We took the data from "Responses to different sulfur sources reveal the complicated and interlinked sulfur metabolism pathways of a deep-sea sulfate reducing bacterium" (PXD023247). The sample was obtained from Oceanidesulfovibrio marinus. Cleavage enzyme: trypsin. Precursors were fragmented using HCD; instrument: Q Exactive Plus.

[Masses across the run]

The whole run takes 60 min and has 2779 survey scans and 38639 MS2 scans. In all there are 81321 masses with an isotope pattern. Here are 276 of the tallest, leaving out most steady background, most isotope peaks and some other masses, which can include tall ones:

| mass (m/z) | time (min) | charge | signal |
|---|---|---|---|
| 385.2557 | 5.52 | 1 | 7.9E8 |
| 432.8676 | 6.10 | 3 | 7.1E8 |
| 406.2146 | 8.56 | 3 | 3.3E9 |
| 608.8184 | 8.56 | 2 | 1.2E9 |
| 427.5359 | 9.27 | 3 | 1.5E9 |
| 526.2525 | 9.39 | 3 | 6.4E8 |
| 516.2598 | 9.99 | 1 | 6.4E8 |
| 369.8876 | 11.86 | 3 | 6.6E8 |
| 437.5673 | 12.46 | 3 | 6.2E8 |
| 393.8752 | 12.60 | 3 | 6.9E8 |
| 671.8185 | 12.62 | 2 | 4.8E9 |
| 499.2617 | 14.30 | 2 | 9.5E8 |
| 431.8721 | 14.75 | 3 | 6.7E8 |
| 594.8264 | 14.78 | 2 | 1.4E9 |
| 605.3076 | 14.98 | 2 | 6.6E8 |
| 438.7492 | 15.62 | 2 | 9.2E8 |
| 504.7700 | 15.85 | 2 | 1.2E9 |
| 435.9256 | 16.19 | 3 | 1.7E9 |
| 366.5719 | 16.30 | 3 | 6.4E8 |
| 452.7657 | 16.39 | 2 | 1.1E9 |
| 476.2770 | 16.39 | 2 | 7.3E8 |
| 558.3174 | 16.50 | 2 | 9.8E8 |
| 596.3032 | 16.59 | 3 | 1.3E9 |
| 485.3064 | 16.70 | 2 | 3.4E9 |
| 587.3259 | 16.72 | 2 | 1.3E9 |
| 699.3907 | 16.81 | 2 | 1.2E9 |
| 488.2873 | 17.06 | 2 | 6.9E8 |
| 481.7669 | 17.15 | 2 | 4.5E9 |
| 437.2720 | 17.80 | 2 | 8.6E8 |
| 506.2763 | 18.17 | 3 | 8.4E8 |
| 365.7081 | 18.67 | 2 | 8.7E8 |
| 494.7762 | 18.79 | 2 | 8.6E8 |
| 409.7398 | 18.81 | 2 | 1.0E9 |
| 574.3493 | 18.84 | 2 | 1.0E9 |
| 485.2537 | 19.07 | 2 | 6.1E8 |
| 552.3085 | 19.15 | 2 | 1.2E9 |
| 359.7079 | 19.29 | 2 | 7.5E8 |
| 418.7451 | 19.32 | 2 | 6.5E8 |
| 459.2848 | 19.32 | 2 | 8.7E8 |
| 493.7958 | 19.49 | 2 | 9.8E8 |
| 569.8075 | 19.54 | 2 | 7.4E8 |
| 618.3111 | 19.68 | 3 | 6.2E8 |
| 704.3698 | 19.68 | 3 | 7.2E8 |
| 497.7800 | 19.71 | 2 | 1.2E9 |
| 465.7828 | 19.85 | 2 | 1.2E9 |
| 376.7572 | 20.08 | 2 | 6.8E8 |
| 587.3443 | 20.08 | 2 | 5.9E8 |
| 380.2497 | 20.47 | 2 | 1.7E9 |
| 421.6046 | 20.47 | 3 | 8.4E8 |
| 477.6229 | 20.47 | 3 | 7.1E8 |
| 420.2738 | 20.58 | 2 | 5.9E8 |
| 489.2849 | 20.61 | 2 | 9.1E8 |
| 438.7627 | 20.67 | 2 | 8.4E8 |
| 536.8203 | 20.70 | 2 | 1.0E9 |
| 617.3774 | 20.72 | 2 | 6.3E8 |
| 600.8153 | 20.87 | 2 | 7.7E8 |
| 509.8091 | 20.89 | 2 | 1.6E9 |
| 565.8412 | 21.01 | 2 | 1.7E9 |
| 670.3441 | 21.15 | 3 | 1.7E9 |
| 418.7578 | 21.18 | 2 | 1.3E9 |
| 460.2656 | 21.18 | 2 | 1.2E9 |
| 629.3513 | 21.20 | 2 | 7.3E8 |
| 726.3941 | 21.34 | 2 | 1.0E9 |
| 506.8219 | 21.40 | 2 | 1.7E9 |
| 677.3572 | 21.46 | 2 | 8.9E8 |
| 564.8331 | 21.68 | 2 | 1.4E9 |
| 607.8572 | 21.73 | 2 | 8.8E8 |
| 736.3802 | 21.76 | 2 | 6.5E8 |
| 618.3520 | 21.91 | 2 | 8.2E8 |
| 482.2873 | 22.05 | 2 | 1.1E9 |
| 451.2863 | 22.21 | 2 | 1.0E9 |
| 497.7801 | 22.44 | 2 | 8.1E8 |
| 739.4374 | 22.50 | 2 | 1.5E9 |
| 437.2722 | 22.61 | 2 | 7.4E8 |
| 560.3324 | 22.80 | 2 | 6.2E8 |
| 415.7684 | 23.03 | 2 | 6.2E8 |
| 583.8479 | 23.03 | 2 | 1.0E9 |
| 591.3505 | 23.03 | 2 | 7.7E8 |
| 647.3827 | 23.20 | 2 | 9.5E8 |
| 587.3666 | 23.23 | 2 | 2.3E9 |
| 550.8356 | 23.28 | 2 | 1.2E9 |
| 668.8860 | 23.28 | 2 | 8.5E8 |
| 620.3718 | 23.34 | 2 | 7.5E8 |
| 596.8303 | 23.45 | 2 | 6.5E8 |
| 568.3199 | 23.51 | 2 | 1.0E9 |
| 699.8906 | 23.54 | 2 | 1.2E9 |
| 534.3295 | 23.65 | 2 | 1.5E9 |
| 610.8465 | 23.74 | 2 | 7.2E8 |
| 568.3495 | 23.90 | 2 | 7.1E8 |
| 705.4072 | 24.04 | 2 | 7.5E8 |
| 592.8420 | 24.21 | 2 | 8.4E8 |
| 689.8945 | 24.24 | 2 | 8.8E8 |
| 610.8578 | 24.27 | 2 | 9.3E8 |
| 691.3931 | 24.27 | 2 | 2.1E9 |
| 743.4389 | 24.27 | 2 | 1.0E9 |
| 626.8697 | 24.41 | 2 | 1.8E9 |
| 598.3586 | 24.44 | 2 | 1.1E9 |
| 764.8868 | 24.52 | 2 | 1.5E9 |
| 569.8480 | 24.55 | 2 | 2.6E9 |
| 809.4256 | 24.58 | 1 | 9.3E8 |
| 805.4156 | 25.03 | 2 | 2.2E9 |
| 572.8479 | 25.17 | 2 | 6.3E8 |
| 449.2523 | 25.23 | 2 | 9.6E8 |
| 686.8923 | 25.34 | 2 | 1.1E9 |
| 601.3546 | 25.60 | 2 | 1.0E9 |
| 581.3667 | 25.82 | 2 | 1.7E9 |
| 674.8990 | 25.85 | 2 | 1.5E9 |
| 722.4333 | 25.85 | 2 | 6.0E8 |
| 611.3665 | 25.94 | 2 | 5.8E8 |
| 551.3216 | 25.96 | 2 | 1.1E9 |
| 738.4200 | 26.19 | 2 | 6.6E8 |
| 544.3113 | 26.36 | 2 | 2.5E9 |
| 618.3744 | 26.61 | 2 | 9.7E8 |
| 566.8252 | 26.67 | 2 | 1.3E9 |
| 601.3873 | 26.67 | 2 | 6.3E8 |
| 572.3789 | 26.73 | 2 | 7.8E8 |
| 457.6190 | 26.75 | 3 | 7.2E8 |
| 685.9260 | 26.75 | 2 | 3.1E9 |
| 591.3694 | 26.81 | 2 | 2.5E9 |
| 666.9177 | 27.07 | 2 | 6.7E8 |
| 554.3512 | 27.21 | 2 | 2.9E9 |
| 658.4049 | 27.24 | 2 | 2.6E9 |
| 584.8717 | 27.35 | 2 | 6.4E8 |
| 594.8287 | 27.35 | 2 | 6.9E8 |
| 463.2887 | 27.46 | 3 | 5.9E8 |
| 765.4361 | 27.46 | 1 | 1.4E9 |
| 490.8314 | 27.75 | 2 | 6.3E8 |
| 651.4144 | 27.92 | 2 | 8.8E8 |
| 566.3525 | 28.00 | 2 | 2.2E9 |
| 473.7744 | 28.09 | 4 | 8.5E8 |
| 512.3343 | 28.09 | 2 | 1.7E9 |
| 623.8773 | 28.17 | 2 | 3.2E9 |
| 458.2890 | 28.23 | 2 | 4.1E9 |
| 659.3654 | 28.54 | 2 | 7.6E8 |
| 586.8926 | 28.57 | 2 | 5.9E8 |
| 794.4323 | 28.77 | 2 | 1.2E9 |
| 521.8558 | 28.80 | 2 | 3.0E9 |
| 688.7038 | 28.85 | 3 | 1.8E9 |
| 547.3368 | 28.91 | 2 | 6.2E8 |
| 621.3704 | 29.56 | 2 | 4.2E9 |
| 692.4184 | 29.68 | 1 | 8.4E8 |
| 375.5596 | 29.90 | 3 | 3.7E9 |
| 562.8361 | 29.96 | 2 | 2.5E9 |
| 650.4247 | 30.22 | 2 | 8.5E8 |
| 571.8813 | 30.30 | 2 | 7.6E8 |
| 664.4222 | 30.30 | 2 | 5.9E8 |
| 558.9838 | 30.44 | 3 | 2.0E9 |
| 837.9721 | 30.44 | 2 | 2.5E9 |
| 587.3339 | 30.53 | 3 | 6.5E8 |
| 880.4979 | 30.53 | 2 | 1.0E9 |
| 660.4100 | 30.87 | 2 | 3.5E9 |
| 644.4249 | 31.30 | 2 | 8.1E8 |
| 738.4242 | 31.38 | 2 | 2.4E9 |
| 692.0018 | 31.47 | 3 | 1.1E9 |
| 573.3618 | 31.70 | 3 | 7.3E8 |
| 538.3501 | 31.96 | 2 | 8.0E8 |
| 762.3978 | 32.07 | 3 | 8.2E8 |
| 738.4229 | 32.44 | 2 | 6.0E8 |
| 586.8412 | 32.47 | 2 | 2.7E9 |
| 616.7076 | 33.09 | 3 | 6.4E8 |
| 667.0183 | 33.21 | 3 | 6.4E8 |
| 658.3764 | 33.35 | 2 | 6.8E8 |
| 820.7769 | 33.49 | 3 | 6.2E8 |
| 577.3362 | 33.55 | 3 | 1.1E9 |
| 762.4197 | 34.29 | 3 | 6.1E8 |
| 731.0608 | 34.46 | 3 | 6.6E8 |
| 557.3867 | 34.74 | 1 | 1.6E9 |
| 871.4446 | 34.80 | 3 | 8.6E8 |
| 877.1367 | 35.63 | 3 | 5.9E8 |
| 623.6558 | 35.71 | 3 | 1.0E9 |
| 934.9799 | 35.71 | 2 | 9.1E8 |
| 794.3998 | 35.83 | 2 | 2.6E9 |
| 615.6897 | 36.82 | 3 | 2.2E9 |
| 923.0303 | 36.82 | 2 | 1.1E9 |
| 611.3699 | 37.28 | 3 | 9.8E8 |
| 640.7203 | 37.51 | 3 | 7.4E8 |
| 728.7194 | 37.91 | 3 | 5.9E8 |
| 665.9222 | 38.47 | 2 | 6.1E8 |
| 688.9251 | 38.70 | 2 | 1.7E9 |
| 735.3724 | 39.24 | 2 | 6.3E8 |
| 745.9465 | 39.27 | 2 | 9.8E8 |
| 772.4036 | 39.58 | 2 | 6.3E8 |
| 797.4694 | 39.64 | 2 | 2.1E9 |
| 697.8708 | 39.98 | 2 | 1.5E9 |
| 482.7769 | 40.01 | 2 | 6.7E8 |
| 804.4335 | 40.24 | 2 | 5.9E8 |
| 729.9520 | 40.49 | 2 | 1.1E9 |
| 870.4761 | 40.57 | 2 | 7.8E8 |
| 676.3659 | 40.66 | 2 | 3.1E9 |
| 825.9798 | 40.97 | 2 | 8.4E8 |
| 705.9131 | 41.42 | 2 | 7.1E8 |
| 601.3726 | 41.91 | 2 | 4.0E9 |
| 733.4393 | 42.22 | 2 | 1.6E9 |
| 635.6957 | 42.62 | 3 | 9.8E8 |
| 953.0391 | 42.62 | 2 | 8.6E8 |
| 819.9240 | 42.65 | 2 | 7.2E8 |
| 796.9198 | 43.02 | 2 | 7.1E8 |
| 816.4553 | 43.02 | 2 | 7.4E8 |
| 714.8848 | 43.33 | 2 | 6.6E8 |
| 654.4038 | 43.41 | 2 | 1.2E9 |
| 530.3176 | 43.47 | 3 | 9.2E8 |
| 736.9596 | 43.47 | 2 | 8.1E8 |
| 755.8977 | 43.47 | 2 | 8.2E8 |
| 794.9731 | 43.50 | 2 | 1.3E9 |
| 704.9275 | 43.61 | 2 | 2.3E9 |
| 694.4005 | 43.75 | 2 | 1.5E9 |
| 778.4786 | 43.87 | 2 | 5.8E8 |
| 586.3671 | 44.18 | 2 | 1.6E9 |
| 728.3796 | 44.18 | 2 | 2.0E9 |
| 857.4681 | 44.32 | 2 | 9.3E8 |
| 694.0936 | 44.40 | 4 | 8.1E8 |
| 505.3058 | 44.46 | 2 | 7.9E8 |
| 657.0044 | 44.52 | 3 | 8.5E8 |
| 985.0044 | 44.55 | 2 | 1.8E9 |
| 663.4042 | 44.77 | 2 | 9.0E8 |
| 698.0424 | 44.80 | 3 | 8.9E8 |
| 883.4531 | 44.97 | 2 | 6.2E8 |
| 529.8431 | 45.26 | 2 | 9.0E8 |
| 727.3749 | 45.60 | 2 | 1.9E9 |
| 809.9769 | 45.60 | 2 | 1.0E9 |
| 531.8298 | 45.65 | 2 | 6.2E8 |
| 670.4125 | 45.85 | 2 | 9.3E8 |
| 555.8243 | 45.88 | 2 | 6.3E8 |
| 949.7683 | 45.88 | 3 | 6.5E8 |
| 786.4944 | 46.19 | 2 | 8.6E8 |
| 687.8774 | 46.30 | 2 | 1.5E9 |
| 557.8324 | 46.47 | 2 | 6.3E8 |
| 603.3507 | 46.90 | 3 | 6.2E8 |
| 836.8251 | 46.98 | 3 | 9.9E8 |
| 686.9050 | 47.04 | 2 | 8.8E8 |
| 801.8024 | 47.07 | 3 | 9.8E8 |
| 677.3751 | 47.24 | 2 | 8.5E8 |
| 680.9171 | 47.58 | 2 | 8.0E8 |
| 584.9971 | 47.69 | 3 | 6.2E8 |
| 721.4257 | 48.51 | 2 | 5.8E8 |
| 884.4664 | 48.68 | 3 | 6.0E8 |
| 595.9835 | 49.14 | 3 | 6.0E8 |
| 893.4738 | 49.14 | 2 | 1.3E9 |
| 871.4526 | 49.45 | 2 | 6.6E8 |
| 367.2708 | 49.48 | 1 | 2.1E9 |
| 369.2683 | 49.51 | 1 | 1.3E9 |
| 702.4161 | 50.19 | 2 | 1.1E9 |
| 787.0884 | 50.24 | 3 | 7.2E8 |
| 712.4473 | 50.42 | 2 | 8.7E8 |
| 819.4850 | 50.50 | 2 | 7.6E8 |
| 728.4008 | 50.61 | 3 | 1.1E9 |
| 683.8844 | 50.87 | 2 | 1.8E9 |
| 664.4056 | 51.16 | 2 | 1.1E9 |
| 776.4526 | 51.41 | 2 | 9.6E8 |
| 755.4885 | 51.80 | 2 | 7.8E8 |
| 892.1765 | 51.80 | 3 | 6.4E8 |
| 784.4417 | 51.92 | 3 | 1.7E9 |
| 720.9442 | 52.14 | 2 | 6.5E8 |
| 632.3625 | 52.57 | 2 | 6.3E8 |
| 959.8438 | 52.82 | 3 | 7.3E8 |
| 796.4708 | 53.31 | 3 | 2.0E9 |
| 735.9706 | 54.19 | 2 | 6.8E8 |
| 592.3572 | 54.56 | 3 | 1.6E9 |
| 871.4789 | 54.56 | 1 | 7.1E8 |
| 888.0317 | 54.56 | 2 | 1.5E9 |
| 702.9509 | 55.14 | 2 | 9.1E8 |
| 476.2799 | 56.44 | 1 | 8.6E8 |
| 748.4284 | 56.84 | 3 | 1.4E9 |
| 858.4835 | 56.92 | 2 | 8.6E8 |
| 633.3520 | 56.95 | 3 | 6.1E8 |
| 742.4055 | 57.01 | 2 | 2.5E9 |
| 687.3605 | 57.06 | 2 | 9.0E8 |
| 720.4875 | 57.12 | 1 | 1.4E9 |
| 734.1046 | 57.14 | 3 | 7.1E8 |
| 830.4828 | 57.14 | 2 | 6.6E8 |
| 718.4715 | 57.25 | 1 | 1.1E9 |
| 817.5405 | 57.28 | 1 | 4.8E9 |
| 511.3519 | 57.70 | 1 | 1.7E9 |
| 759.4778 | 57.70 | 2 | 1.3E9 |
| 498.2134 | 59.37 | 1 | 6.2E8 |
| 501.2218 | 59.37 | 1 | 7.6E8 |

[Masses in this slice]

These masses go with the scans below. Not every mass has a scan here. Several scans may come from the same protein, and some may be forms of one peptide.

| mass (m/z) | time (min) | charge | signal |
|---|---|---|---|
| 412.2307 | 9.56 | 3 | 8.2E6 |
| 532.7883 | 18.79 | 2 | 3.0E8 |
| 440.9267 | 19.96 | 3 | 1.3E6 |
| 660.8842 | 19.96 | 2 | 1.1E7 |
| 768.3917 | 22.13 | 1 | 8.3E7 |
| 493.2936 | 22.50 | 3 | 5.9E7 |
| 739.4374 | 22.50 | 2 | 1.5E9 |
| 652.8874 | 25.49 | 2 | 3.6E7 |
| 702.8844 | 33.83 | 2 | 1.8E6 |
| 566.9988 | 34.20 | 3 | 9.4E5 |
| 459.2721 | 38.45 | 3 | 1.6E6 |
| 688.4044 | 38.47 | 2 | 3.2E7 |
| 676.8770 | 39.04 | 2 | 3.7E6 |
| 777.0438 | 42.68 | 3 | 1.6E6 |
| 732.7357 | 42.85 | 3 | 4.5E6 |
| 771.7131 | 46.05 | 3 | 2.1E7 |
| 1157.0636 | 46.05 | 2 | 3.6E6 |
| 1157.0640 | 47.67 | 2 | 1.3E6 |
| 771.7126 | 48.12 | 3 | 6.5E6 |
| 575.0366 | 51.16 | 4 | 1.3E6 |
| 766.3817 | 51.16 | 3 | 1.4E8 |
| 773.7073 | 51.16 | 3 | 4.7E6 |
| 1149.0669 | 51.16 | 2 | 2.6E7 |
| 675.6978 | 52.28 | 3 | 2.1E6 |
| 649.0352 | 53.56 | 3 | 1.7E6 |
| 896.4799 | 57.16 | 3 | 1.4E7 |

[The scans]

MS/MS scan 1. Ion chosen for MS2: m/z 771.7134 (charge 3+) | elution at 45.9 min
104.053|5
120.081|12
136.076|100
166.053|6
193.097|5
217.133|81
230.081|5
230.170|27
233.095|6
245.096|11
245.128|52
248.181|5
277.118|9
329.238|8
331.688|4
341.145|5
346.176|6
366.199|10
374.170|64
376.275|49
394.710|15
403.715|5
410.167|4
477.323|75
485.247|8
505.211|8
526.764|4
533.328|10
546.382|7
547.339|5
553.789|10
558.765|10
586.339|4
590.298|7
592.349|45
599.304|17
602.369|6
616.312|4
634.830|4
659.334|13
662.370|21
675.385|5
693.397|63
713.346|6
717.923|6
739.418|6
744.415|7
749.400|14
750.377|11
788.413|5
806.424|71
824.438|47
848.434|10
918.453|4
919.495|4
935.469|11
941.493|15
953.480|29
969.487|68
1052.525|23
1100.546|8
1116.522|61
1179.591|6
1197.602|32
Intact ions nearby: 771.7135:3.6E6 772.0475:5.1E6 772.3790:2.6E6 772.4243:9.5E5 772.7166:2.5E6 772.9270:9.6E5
Ions assigned:
104.053	Imm-M
120.081	Imm-F
136.076	Imm-Y
217.133	internal PF-CO
230.170	cleaved tag
233.095	internal MT
245.096	internal M(+15.99)P
245.128	internal PF
277.118	internal FE
329.238	b1
374.170	internal PFE
376.275	y1
403.715	y5-H2O++
477.323	y2
505.211	internal PFEM
533.328	b3
590.298	y8-H2O++
592.349	y3
599.304	y8++
662.370	b4
675.385	y4-H2O
693.397	y4
749.400	b5
750.377	precursor-CH4SO+++
788.413	b6-H2O
806.424	b6
824.438	y5
935.469	y6-H2O
941.493	a7
953.480	y6
969.487	b7
1052.525	b8-CH4SO
1100.546	y7
1116.522	b8
1179.591	y8-H2O
1197.602	y8
Candidates, best first:
1) (+229.16)-VGFESGYM(+15.99)PFEMTDTK(+229.16)	99%

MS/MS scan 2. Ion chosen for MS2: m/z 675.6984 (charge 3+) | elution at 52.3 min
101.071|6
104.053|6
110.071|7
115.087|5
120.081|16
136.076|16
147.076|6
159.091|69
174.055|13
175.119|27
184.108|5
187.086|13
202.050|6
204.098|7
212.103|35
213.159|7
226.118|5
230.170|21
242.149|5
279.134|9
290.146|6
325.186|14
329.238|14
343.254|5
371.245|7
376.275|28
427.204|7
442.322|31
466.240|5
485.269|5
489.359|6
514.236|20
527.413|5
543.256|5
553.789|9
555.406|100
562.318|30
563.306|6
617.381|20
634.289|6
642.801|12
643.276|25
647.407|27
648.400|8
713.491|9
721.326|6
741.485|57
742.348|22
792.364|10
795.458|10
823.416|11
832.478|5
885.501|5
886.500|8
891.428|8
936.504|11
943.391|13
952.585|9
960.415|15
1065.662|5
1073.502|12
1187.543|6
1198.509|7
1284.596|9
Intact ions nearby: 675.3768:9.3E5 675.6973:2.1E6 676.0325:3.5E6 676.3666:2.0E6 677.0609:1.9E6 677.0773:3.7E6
Ions assigned: no assignments
Candidates, best first: unknown

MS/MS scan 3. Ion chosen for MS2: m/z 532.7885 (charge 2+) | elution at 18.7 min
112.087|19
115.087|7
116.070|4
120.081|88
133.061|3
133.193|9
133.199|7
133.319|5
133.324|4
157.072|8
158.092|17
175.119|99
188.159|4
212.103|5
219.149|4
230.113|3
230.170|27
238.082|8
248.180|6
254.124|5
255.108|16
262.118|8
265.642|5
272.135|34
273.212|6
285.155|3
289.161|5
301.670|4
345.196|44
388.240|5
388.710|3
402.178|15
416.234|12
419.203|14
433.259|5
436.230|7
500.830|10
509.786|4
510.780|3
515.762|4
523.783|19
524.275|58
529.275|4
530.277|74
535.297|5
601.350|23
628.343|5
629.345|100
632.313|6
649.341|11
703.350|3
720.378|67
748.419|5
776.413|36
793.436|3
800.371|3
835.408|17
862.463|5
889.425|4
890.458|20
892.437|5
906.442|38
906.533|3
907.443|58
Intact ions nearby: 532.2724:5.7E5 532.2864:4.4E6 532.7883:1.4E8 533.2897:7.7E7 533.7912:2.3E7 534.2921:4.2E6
Ions assigned:
112.087	Imm-R-NH3
120.081	Imm-F
158.092	y1-NH3
175.119	y1
230.170	cleaved tag
262.118	internal FN
272.135	y2-NH3
285.155	internal ANV
289.161	y2
345.196	b1
388.240	a2
416.234	b2
419.203	y3-NH3
436.230	y3
523.783	precursor-H2O++
524.275	precursor-NH3++
530.277	b3
535.297	y4
601.350	a4
629.345	b4
632.313	y5-NH3
649.341	y5
703.350	y6-NH3
720.378	y6
748.419	a5
776.413	b5
862.463	a6
890.458	b6
Candidates, best first:
1) (+229.16)-DANVFNR	99%

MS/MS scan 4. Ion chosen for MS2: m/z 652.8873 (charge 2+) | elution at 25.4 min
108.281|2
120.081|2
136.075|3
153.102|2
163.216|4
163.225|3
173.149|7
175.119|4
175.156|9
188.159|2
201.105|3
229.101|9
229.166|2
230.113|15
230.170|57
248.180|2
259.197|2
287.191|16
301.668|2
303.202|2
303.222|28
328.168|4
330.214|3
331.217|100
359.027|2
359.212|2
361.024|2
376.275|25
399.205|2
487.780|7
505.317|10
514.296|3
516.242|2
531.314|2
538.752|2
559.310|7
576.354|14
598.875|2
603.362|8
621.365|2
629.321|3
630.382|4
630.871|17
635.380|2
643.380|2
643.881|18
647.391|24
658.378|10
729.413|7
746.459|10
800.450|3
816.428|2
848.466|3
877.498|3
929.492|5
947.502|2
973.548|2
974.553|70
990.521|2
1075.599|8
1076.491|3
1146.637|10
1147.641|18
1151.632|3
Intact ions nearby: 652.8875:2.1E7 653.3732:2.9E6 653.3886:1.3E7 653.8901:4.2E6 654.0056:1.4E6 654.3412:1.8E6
Ions assigned:
201.105	internal PM-CO
229.101	internal PM
230.170	cleaved tag
303.222	a1
328.168	internal PMV
331.217	b1
376.275	y1
399.205	internal PMVA
487.780	y7++
505.317	y2
531.314	a3
559.310	b3
576.354	y3
630.382	a4
643.881	precursor-H2O++
647.391	y4
658.378	b4
729.413	b5
746.459	y5
800.450	b6
877.498	y6
929.492	b7
974.553	y7
Candidates, best first:
1) (+229.16)-TPMVAAEK(+229.16)	99%

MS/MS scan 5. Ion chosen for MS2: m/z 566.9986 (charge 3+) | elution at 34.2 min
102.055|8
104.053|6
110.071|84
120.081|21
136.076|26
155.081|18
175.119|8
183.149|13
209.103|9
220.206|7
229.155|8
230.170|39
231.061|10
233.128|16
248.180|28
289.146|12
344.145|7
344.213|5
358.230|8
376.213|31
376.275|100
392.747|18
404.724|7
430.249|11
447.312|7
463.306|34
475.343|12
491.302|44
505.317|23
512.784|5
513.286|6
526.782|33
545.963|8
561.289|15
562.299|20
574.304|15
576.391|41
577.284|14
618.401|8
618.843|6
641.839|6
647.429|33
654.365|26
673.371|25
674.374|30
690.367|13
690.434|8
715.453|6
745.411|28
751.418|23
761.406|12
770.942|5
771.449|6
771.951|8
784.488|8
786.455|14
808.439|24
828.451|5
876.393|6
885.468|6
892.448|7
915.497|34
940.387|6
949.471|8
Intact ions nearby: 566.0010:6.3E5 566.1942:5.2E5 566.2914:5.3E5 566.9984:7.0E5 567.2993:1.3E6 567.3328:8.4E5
Ions assigned:
102.055	Imm-E
110.071	Imm-H
209.103	internal HA
230.170	cleaved tag
376.275	y1
392.747	y5++
463.306	y2
526.782	b8++
562.299	b9++
574.304	b4
576.391	y3
618.843	b10++
647.429	y4
673.371	b5
784.488	y5
786.455	b6
915.497	b7
Candidates, best first:
1) (+229.16)-SGEAVLEHALSK(+229.16)	99%

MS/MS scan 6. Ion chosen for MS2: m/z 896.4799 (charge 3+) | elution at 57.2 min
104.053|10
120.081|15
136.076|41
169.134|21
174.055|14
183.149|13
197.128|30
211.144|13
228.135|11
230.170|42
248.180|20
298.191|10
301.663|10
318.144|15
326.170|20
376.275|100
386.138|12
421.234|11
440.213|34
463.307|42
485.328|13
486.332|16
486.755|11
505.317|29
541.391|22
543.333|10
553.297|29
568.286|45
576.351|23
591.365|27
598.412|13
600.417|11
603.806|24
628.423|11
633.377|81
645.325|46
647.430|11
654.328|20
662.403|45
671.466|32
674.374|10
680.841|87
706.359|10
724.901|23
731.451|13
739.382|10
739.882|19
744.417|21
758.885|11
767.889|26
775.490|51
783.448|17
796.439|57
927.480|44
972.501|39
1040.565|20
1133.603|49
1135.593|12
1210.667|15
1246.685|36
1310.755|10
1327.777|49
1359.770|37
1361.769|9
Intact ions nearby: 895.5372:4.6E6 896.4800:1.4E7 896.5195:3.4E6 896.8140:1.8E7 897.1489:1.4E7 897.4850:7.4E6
Ions assigned:
104.053	Imm-M
136.076	Imm-Y
228.135	internal AVG
230.170	cleaved tag
376.275	y1
505.317	y2
543.333	b3
576.351	y3
633.377	y4
796.439	y5
927.480	y6
972.501	b7
1040.565	y7
1210.667	y9
Candidates, best first:
1) (+229.16)-DVVNSPMYATAVGLLMYGAEK(+229.16)	99%

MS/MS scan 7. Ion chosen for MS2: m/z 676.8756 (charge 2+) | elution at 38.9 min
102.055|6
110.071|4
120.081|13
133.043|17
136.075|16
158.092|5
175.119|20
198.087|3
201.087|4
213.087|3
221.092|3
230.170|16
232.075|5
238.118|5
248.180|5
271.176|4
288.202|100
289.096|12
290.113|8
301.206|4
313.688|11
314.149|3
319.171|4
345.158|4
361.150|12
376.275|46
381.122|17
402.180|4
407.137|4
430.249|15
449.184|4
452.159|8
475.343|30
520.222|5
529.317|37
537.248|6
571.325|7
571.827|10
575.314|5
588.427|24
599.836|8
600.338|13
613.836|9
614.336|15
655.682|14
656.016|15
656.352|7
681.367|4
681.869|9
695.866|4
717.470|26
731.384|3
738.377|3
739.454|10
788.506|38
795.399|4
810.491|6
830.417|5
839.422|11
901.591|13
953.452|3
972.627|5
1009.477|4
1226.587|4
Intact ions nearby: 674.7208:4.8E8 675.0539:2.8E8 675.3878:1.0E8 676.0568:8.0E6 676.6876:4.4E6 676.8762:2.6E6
Ions assigned:
102.055	Imm-E
133.043	Imm-C(cam)
136.075	Imm-Y
221.092	b2
230.170	cleaved tag
289.096	internal GC(+57.02)A
345.158	internal C(+57.02)AL
376.275	y1
381.122	b3
402.180	internal GC(+57.02)AL
452.159	b4
475.343	y2
588.427	y3
717.470	y4
788.506	y5
901.591	y6
972.627	y7
Candidates, best first:
1) YGC(+57.02)ALAELVK(+229.16)	99%

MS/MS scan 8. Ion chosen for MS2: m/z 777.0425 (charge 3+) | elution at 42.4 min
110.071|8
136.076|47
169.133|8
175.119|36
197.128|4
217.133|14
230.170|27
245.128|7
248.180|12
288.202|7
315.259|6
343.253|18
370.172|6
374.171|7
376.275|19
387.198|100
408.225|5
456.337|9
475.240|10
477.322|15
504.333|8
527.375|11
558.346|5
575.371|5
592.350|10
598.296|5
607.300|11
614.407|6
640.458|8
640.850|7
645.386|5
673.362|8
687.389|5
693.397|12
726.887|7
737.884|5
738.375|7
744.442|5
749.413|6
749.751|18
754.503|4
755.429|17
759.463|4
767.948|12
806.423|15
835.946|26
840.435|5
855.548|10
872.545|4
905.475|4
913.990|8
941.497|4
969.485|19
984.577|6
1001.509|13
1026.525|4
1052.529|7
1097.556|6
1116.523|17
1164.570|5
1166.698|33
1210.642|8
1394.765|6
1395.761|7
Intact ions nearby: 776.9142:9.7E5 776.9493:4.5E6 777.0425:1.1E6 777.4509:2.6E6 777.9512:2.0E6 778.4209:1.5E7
Against scan 1, this peptide measures about 15.99 Da heavier. The peaks in common include scan 1's b6, b7, b8, y1, y2, y3 and y4. Shifted by that mass, divided by the ion's charge: scan 1's y5 to 840.435, y8++ to 607.300.
Ions assigned:
136.076	Imm-Y
230.170	cleaved tag
374.171	internal PFE
376.275	y1
477.322	y2
592.350	y3
598.296	y8-H2O++
607.300	y8++
693.397	y4
806.423	b6
840.435	y5
905.475	y6-CH4SO
941.497	a7
969.485	b7
1052.529	b8-CH4SO
1116.523	b8
Candidates, best first:
1) (+229.16)-VGFESGYM(+15.99)PFEM(+15.99)TDTK(+229.16)	99%

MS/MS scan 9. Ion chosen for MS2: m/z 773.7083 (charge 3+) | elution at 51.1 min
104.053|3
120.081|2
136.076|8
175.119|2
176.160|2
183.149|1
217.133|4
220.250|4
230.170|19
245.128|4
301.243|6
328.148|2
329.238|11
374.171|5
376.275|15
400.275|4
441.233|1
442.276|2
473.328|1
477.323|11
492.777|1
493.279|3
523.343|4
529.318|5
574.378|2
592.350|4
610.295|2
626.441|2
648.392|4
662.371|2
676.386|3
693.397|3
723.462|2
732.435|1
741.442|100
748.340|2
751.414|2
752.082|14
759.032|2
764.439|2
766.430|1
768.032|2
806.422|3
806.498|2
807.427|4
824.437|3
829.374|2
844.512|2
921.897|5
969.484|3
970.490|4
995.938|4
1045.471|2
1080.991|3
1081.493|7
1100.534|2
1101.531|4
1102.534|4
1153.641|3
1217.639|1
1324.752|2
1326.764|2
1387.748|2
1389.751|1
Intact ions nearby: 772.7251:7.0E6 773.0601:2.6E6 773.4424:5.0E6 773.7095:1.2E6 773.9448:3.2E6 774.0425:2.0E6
Relative to scan 1, this peptide measures about 5.98 Da heavier. Recurring here: that scan's b4, b6, b7, y1, y2, y3, y4 and y5.
Ions assigned:
104.053	Imm-M
120.081	Imm-F
136.076	Imm-Y
230.170	cleaved tag
301.243	a1
329.238	b1
376.275	y1
477.323	y2
592.350	y3
610.295	y8++
662.371	b4
693.397	y4
748.340	y10-H2O++
768.032	precursor-NH3+++
806.422	b6
824.437	y5
829.374	y12++
969.484	b7
995.938	y15++
1100.534	b8
Candidates, best first:
1) (+229.16)-VGFESGYMPFEMTDTK(+229.16), carrying a sodium ion in place of a proton (+21.982 Da) at an undetermined site	90%

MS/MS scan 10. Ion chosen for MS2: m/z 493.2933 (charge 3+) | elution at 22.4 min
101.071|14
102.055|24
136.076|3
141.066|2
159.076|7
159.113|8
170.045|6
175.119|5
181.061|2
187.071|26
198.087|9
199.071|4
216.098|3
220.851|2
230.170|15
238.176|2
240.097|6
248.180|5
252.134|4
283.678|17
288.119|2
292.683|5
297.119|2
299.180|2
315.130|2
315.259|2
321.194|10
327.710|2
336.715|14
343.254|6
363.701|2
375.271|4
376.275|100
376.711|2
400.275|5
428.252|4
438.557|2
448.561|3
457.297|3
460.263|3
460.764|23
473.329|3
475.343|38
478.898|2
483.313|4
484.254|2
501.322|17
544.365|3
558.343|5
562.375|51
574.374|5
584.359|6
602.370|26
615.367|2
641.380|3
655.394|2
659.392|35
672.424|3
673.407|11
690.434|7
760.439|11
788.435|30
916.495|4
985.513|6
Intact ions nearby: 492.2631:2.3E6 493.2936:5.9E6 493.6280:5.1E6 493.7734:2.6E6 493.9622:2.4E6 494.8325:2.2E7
Ions assigned:
101.071	Imm-Q
102.055	Imm-E
141.066	internal GT-H2O
159.076	internal GT
187.071	internal GE
198.087	internal QS-H2O
216.098	internal QS
230.170	cleaved tag
238.176	y2++
288.119	internal TGE
297.119	internal GEQ-H2O
315.130	internal GEQ
315.259	a1
336.715	y4-H2O++
343.254	b1
376.275	y1
400.275	b2
473.329	a3
475.343	y2
483.313	b3-H2O
501.322	b3
544.365	y3-H2O
562.375	y3
574.374	a4
584.359	b4-H2O
602.370	b4
641.380	b5-H2O
659.392	b5
672.424	y4-H2O
673.407	y4-NH3
690.434	y4
760.439	a6
788.435	b6
916.495	b7
985.513	b8-H2O
Candidates, best first:
1) (+229.16)-LGTTGEQSVK(+229.16)	99%

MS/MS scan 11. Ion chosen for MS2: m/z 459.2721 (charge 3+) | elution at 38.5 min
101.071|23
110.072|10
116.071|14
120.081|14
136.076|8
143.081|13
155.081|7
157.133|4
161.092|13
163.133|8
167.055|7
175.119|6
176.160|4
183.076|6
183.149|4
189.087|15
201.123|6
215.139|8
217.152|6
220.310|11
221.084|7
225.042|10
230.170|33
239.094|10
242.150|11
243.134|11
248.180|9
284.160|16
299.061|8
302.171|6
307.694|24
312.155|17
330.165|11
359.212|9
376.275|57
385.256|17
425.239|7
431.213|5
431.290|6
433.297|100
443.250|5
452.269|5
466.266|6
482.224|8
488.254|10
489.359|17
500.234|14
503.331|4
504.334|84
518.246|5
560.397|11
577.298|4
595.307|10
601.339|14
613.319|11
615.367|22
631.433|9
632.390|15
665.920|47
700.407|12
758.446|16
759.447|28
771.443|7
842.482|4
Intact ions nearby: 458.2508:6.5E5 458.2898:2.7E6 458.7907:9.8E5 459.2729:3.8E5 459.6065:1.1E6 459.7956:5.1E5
Ions assigned:
101.071	Imm-Q
161.092	a2
189.087	b2
217.152	y2++
230.170	cleaved tag
284.160	b3-H2O
302.171	b3
312.155	internal IES-H2O
330.165	internal IES
376.275	y1
431.213	b4
433.297	y2
443.250	internal IESI
500.234	b5-H2O
504.334	y3
518.246	b5
613.319	b6-H2O
615.367	y4-NH3
632.390	y4
Candidates, best first:
1) STIESILQAGK(+229.16)	99%

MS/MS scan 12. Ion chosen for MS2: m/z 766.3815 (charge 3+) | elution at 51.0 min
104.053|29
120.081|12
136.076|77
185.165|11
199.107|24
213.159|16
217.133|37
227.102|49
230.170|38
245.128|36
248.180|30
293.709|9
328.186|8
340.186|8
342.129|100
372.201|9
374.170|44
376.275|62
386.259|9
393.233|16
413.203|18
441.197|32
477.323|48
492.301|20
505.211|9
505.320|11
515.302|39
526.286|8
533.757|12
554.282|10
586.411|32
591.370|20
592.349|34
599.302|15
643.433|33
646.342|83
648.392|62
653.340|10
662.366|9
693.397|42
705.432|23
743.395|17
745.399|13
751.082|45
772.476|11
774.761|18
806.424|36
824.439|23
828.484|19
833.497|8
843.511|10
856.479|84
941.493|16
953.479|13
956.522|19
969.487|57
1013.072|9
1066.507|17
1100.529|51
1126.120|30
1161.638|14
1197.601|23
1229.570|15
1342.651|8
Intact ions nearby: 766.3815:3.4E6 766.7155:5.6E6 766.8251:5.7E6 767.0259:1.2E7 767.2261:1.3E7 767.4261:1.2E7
Against scan 1, this peptide measures about 16.00 Da lighter. Recurring here: scan 1's b7, y1, y2, y3, y4, y5, y6 and y8++. Shifted by that mass: scan 1's b8 to 1100.529.
Ions assigned:
104.053	Imm-M
120.081	Imm-F
136.076	Imm-Y
230.170	cleaved tag
374.170	internal PFE
376.275	y1
386.259	b2
477.323	y2
505.211	internal MPFE
592.349	y3
599.302	y8++
662.366	b4
693.397	y4
806.424	b6
824.439	y5
941.493	a7
953.479	y6
969.487	b7
1100.529	b8
Candidates, best first:
1) (+229.16)-VGFESGYMPFEMTDTK(+229.16)	98%

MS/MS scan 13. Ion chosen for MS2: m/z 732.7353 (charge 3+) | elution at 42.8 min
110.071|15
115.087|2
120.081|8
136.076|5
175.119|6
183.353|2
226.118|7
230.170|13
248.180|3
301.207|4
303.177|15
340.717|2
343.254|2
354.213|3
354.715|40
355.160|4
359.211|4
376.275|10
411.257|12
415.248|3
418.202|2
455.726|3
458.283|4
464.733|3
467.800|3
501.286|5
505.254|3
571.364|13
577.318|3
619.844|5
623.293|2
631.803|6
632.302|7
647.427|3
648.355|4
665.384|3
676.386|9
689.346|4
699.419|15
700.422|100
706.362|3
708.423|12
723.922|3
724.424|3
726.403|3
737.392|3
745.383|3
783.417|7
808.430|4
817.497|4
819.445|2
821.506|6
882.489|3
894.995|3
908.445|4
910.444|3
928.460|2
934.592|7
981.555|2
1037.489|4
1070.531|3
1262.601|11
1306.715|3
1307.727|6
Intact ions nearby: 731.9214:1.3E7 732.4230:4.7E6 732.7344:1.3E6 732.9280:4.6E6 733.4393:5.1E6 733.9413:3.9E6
Ions assigned:
110.071	Imm-H
136.076	Imm-Y
175.119	y1
230.170	cleaved tag
303.177	y2
354.715	b4++
355.160	internal PQE
359.211	b1
411.257	b5++
418.202	y3
458.283	b2
467.800	b6++
571.364	b3
623.293	y10-NH3++
631.803	y10++
632.302	y5
708.423	b4
726.403	b10++
745.383	y6
821.506	b5
908.445	y7
934.592	b6
1037.489	y8
1262.601	y10
Candidates, best first:
1) (+229.16)-EVIHILPQEYIVDDQR	99%
Likely co-fragmented peptide: (+229.16)-AFEEITGIK(+229.16)/2 at m/z 733.44, with y1 376.275, b3 577.318, y4 647.427, b4 706.362, b5 819.445

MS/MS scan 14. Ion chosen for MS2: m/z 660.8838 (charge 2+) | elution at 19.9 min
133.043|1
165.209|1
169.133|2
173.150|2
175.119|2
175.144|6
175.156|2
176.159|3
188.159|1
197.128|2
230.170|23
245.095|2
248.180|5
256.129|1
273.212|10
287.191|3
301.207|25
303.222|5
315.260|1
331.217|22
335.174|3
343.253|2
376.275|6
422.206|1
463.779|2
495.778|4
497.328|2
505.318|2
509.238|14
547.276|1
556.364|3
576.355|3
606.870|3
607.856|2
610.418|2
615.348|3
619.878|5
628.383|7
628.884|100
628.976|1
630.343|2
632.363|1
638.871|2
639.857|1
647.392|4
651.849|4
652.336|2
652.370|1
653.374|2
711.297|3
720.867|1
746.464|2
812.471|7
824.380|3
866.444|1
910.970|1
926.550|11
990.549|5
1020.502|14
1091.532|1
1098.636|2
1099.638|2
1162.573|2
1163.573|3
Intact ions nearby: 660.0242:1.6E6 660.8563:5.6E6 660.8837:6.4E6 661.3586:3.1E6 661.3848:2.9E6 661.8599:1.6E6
Relative to scan 4, the neutral mass is about 15.99 Da heavier. Recurring here: that scan's b1, y1, y2, y3, y4 and y5. Moved by the same mass, divided by the ion's charge: that scan's y7 to 990.549, y7++ to 495.778.
Ions assigned:
230.170	cleaved tag
303.222	a1
331.217	b1
376.275	y1
463.779	y7-CH4SO++
495.778	y7++
505.318	y2
576.355	y3
628.884	precursor-CH4SO++
647.392	y4
652.370	precursor-NH3++
746.464	y5
926.550	y7-CH4SO
990.549	y7
Candidates, best first:
1) (+229.16)-TPM(+15.99)VAAEK(+229.16)	99%

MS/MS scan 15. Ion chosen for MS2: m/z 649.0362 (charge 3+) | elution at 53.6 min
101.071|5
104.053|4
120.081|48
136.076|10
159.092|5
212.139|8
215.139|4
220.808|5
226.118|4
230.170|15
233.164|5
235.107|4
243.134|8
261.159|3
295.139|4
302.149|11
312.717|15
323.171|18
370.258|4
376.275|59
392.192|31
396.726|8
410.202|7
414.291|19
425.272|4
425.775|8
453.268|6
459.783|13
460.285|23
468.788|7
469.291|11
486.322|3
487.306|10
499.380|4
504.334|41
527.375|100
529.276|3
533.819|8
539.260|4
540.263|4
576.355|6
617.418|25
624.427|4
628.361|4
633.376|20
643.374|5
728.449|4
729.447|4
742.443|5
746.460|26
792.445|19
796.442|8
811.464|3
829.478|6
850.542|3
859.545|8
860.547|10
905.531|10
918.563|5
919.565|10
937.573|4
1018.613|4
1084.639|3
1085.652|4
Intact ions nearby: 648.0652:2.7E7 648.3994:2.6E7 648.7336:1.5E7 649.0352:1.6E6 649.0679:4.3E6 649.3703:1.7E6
Relative to scan 6, this peptide measures about 742.33 Da lighter. The peaks in common include scan 6's y1, y3, y4 and y5.
Ions assigned:
104.053	Imm-M
136.076	Imm-Y
230.170	cleaved tag
376.275	y1
487.306	y2-H2O
576.355	y3
633.376	y4
792.445	b6
796.442	y5
905.531	b7
1018.613	b8
Candidates, best first:
1) (+229.16)-YATAVGLLMYGAEK(+229.16)	99%

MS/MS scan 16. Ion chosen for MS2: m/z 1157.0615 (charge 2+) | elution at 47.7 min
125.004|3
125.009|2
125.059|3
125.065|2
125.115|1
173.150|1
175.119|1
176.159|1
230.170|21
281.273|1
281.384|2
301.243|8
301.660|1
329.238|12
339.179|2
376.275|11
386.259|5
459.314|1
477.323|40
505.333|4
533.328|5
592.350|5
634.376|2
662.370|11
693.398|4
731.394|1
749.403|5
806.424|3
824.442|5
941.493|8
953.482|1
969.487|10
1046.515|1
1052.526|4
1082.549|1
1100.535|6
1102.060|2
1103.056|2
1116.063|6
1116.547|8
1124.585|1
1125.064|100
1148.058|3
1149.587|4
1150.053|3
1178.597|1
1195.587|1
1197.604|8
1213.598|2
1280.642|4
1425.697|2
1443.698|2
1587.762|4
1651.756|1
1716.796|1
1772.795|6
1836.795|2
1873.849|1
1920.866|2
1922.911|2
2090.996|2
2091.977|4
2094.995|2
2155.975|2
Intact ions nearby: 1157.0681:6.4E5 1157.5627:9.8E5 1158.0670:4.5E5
Same neutral mass as scan 1, in a different charge state, but 2 min later. The peaks in common include that scan's b7, y1, y2, y3, y4, y5, y6 and y8.
Ions assigned:
230.170	cleaved tag
301.243	a1
329.238	b1
376.275	y1
386.259	b2
459.314	y2-H2O
477.323	y2
505.333	a3
533.328	b3
592.350	y3
634.376	a4
662.370	b4
693.398	y4
731.394	b5-H2O
749.403	b5
806.424	b6
824.442	y5
941.493	a7
953.482	y6
969.487	b7
1052.526	b8-CH4SO
1125.064	precursor-CH4SO++
1148.058	precursor-H2O++
1197.604	y8
1280.642	y9-CH4SO
1425.697	b11-CH4SO
1443.698	y10-CH4SO
1587.762	y12-CH4SO
1651.756	y12
1716.796	y13-CH4SO
1772.795	b14-CH4SO
1836.795	b14
1873.849	b15-CH4SO
Candidates, best first:
1) (+229.16)-VGFESGYM(+15.99)PFEMTDTK(+229.16)	98%

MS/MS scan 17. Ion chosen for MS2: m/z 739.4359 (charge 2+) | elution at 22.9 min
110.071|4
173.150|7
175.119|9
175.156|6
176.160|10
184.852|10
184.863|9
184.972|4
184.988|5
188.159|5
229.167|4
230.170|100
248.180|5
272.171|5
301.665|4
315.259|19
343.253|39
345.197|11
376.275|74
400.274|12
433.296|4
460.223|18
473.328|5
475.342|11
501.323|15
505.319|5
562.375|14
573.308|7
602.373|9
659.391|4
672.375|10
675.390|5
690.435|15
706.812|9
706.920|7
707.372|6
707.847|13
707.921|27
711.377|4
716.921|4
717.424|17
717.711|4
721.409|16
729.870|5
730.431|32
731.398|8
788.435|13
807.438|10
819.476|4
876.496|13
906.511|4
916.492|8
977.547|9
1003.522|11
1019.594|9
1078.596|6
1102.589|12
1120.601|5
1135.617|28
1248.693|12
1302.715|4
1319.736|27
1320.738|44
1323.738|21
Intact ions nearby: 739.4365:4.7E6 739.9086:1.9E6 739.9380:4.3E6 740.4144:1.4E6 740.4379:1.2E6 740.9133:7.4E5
Same neutral mass as scan 10, in a different charge state and at about the same time. The peaks in common include scan 10's b4, b5, b6, b7, y1, y2, y3 and y4.
Ions assigned:
230.170	cleaved tag
315.259	a1
343.253	b1
376.275	y1
400.274	b2
473.328	a3
475.342	y2
501.323	b3
562.375	y3
602.373	b4
659.391	b5
690.435	y4
730.431	precursor-H2O++
788.435	b6
819.476	y5
876.496	y6
916.492	b7
977.547	y7
1003.522	b8
1078.596	y8
1102.589	b9
1135.617	y9
Candidates, best first:
1) (+229.16)-LGTTGEQSVK(+229.16)	99%

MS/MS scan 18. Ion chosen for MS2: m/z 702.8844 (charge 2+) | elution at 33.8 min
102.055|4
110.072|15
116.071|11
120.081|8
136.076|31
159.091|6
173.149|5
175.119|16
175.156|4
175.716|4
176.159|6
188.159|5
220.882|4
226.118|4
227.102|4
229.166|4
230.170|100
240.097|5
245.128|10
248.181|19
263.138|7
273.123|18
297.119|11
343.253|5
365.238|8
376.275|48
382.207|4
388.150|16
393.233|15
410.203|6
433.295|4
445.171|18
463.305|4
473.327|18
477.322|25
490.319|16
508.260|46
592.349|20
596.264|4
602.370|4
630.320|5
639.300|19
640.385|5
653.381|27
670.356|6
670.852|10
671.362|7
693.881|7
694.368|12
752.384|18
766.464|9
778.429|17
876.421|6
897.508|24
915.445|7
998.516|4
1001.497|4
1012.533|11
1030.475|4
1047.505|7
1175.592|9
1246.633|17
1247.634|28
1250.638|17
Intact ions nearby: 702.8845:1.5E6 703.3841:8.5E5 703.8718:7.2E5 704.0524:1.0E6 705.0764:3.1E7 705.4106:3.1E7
Ions assigned:
136.076	Imm-Y
230.170	cleaved tag
365.238	a1
376.275	y1
393.233	b1
490.319	y2
508.260	b2
639.300	b3
653.381	y3
693.881	precursor-H2O++
694.368	precursor-NH3++
752.384	b4
766.464	y4
897.508	y5
915.445	b5
1012.533	y6
Candidates, best first:
1) (+229.16)-YDMIYNK(+229.16)	99%

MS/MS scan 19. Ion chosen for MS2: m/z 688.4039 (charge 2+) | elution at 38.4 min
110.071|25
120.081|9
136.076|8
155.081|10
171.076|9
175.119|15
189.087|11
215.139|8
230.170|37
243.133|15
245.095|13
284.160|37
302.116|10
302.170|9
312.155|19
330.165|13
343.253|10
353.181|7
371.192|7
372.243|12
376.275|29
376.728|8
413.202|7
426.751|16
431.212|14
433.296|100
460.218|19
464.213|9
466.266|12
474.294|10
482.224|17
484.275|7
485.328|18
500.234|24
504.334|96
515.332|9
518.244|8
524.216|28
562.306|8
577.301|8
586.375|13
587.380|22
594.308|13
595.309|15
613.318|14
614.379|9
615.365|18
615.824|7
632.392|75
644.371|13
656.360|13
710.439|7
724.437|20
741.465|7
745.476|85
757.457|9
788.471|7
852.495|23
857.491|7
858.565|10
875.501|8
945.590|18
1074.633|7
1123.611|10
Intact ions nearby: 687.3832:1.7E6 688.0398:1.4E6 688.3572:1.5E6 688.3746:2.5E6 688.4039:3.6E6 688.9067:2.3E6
The same neutral mass as scan 11, at another charge and at about the same time. The peaks in common include that scan's b2, b3, b4, b5, y1, y2, y3 and y4.
Ions assigned:
171.076	b2-H2O
189.087	b2
215.139	internal TI
230.170	cleaved tag
243.133	internal IE
284.160	b3-H2O
302.170	b3
312.155	internal IES-H2O
330.165	internal IES
376.275	y1
413.202	b4-H2O
431.212	b4
433.296	y2
500.234	b5-H2O
504.334	y3
518.244	b5
613.318	b6-H2O
614.379	y4-H2O
615.365	y4-NH3
632.392	y4
745.476	y5
858.565	y6
945.590	y7
1074.633	y8
Candidates, best first:
1) STIESILQAGK(+229.16)	99%

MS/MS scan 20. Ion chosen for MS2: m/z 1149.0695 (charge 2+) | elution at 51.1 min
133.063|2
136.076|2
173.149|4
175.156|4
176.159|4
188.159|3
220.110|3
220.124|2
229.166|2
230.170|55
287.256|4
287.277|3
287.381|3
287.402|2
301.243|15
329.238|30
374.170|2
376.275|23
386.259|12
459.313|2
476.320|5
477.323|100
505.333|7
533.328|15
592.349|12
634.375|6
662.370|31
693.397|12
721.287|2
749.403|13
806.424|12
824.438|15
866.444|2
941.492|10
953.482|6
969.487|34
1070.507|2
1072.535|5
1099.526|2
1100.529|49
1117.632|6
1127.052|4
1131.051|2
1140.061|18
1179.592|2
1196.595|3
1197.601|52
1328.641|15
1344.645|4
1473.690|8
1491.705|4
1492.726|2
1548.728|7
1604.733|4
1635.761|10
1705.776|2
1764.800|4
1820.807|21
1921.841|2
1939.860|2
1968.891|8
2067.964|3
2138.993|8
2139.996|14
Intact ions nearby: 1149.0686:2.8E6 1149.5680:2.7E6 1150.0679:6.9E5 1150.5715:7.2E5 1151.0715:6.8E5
Same neutral mass as scan 12, in a different charge state and at about the same time. Shared peaks include scan 12's b7, b8, y1, y2, y3, y4, y5 and y6.
Ions assigned:
136.076	Imm-Y
230.170	cleaved tag
301.243	a1
329.238	b1
374.170	internal PFE
376.275	y1
386.259	b2
459.313	y2-H2O
477.323	y2
505.333	a3
533.328	b3
592.349	y3
634.375	a4
662.370	b4
693.397	y4
721.287	internal PFEMTD
749.403	b5
806.424	b6
824.438	y5
941.492	a7
953.482	y6
969.487	b7
1072.535	a8
1100.529	b8
1140.061	precursor-H2O++
1328.641	y9
1344.645	b10
1473.690	b11
1491.705	y10
1548.728	y11
1604.733	b12
1635.761	y12
1705.776	b13
1764.800	y13
1820.807	b14
1921.841	b15
1968.891	y15
Candidates, best first:
1) (+229.16)-VGFESGYMPFEMTDTK(+229.16)	99%

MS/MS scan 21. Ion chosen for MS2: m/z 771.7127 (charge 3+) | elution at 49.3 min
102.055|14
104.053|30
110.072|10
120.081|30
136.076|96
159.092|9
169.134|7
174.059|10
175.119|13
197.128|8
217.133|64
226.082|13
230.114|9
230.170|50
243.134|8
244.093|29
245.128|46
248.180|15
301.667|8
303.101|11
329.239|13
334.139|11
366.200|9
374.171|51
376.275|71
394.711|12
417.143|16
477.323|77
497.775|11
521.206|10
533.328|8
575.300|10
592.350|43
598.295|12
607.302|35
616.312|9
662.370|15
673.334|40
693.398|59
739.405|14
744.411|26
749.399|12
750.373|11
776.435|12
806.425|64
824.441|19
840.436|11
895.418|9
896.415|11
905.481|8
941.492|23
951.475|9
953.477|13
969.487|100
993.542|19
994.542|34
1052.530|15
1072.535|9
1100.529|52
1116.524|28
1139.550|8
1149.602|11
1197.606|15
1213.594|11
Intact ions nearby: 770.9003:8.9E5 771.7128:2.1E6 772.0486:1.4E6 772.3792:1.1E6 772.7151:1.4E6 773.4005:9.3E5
The same precursor as scan 1, but 3 min later. Recurring here: scan 1's b8, y1, y2, y3, y4, y5, y6 and y8.
Ions assigned:
102.055	Imm-E
104.053	Imm-M
120.081	Imm-F
136.076	Imm-Y
217.133	internal PF-CO
230.170	cleaved tag
245.128	internal PF
329.239	b1
334.139	internal GFE
374.171	internal PFE
376.275	y1
477.323	y2
521.206	internal M(+15.99)PFE
533.328	b3
592.350	y3
662.370	b4
693.398	y4
749.399	b5
750.373	precursor-CH4SO+++
806.425	b6
824.441	y5
941.492	a7
951.475	b7-H2O
953.477	y6
969.487	b7
1052.530	b8-CH4SO
1116.524	b8
1197.606	y8
Candidates, best first:
1) (+229.16)-VGFESGYM(+15.99)PFEMTDTK(+229.16)	98%

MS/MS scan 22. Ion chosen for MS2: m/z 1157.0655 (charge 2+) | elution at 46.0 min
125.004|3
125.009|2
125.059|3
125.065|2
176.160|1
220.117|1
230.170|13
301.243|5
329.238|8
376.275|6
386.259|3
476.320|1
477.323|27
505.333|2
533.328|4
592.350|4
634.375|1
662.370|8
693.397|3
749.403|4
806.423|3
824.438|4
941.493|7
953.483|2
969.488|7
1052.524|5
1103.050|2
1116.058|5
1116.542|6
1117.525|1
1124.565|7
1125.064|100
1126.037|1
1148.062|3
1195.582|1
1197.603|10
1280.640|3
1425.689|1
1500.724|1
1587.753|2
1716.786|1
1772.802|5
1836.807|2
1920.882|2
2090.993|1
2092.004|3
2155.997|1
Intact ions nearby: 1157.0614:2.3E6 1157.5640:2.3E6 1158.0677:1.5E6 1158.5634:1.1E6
The same neutral mass as scan 21, at another charge, but 3 min earlier. The peaks in common include that scan's b7, y1, y2, y3, y4, y5, y6 and y8.
Ions assigned:
230.170	cleaved tag
301.243	a1
329.238	b1
376.275	y1
386.259	b2
477.323	y2
505.333	a3
533.328	b3
592.350	y3
634.375	a4
662.370	b4
693.397	y4
749.403	b5
806.423	b6
824.438	y5
941.493	a7
953.483	y6
969.488	b7
1052.524	b8-CH4SO
1125.064	precursor-CH4SO++
1148.062	precursor-H2O++
1197.603	y8
1280.640	y9-CH4SO
1425.689	b11-CH4SO
1500.724	y11-CH4SO
1587.753	y12-CH4SO
1772.802	b14-CH4SO
1836.807	b14
1920.882	y15-CH4SO
Candidates, best first:
1) (+229.16)-VGFESGYM(+15.99)PFEMTDTK(+229.16)	99%

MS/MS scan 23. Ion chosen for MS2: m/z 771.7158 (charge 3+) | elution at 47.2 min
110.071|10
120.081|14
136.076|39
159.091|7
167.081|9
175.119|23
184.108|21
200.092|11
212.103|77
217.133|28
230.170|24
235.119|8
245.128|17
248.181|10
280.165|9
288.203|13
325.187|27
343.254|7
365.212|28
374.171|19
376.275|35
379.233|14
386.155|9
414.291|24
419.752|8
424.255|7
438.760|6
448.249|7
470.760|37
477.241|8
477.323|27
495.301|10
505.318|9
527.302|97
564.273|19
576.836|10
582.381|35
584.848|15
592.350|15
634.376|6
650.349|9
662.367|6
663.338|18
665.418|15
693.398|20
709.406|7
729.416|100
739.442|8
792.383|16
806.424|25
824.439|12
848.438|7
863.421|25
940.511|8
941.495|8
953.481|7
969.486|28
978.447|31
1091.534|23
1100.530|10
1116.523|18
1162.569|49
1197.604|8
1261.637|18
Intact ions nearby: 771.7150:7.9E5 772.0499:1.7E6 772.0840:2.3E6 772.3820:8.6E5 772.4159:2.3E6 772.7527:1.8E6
Same precursor as scan 1. The peaks in common include scan 1's b8, y1, y2, y3, y4, y5, y6 and y8.
Ions assigned:
120.081	Imm-F
136.076	Imm-Y
230.170	cleaved tag
374.171	internal PFE
376.275	y1
477.241	y6++
477.323	y2
592.350	y3
634.376	a4
662.367	b4
693.398	y4
806.424	b6
824.439	y5
941.495	a7
953.481	y6
969.486	b7
1116.523	b8
1197.604	y8
Candidates, best first:
1) (+229.16)-VGFESGYM(+15.99)PFEMTDTK(+229.16)	99%
Likely co-fragmented peptide: (+229.16)-LAPAM(+15.99)PNLVALDAEVSNSTR/3 at m/z 772.08, with y1 175.119, b2 414.291, y5 564.273, b4 582.381, y6 663.338, b5 729.416, y7 792.383, y8 863.421, b7 940.511, y9 978.447, y10 1091.534, y11 1162.569, y12 1261.637

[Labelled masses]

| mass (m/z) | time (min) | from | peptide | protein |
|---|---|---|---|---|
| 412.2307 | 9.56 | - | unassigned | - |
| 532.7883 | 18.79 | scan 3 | (+229.16)-DANVFNR | ftsA |
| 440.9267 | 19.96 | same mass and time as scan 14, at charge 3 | (+229.16)-TPM(+15.99)VAAEK(+229.16) | ftsA |
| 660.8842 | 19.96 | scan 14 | (+229.16)-TPM(+15.99)VAAEK(+229.16) | ftsA |
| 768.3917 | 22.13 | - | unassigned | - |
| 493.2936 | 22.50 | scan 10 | (+229.16)-LGTTGEQSVK(+229.16) | Amino acid ABC transporter substrate-binding protein (A0A6P1ZBH2) |
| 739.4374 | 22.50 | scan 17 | (+229.16)-LGTTGEQSVK(+229.16) | Amino acid ABC transporter substrate-binding protein (A0A6P1ZBH2) |
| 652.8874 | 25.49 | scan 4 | (+229.16)-TPMVAAEK(+229.16) | ftsA |
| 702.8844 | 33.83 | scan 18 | (+229.16)-YDMIYNK(+229.16) | Amino acid ABC transporter substrate-binding protein (A0A6P1ZBH2) |
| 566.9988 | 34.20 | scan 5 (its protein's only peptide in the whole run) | (+229.16)-SGEAVLEHALSK(+229.16) | Cyclic nucleotide-binding domain-containing protein (A0ABX6NDD5) (rests on one peptide) |
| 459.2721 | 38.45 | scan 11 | STIESILQAGK(+229.16) | Amino acid ABC transporter substrate-binding protein (A0A6P1ZBH2) |
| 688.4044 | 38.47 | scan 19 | STIESILQAGK(+229.16) | Amino acid ABC transporter substrate-binding protein (A0A6P1ZBH2) |
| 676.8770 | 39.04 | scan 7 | YGC(+57.02)ALAELVK(+229.16) | ftsA |
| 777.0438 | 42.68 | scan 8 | (+229.16)-VGFESGYM(+15.99)PFEM(+15.99)TDTK(+229.16) | Amino acid ABC transporter substrate-binding protein (A0A6P1ZBH2) |
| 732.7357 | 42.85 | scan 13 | (+229.16)-EVIHILPQEYIVDDQR | ftsA |
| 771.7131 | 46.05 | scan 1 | (+229.16)-VGFESGYM(+15.99)PFEMTDTK(+229.16) | Amino acid ABC transporter substrate-binding protein (A0A6P1ZBH2) |
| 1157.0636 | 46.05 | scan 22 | (+229.16)-VGFESGYM(+15.99)PFEMTDTK(+229.16) | Amino acid ABC transporter substrate-binding protein (A0A6P1ZBH2) |
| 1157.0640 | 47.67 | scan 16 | (+229.16)-VGFESGYM(+15.99)PFEMTDTK(+229.16) | Amino acid ABC transporter substrate-binding protein (A0A6P1ZBH2) |
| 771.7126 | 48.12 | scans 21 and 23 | (+229.16)-VGFESGYM(+15.99)PFEMTDTK(+229.16) | Amino acid ABC transporter substrate-binding protein (A0A6P1ZBH2) |
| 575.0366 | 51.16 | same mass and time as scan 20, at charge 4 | (+229.16)-VGFESGYMPFEMTDTK(+229.16) | Amino acid ABC transporter substrate-binding protein (A0A6P1ZBH2) |
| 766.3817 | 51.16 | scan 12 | (+229.16)-VGFESGYMPFEMTDTK(+229.16) | Amino acid ABC transporter substrate-binding protein (A0A6P1ZBH2) |
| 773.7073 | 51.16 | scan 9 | (+229.16)-VGFESGYMPFEMTDTK(+229.16) with a sodium ion in place of a proton (+21.982 Da); the site is not settled | Amino acid ABC transporter substrate-binding protein (A0A6P1ZBH2) |
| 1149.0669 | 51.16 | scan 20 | (+229.16)-VGFESGYMPFEMTDTK(+229.16) | Amino acid ABC transporter substrate-binding protein (A0A6P1ZBH2) |
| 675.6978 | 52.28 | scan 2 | unassigned | - |
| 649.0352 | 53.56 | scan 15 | (+229.16)-YATAVGLLMYGAEK(+229.16) | ftsA |
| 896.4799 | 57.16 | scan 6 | (+229.16)-DVVNSPMYATAVGLLMYGAEK(+229.16) | ftsA |

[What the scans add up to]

- Scans 1, 8, 9, 10, 11, 12, 16, 17, 18, 19, 20, 21, 22 and 23: 4 peptides of Amino acid ABC transporter substrate-binding protein (DQK91_19230, A0A6P1ZBH2). These scans cover residues 29-39, 42-57, 155-164 and 253-259 of its 272 residues.
- Scans 3, 4, 6, 7, 13, 14 and 15: 6 peptides of Cell division protein FtsA (ftsA, A0A6P1ZMZ6). These scans cover residues 122-137, 245-252, 257-266, 358-378 and 389-395 of its 408 residues.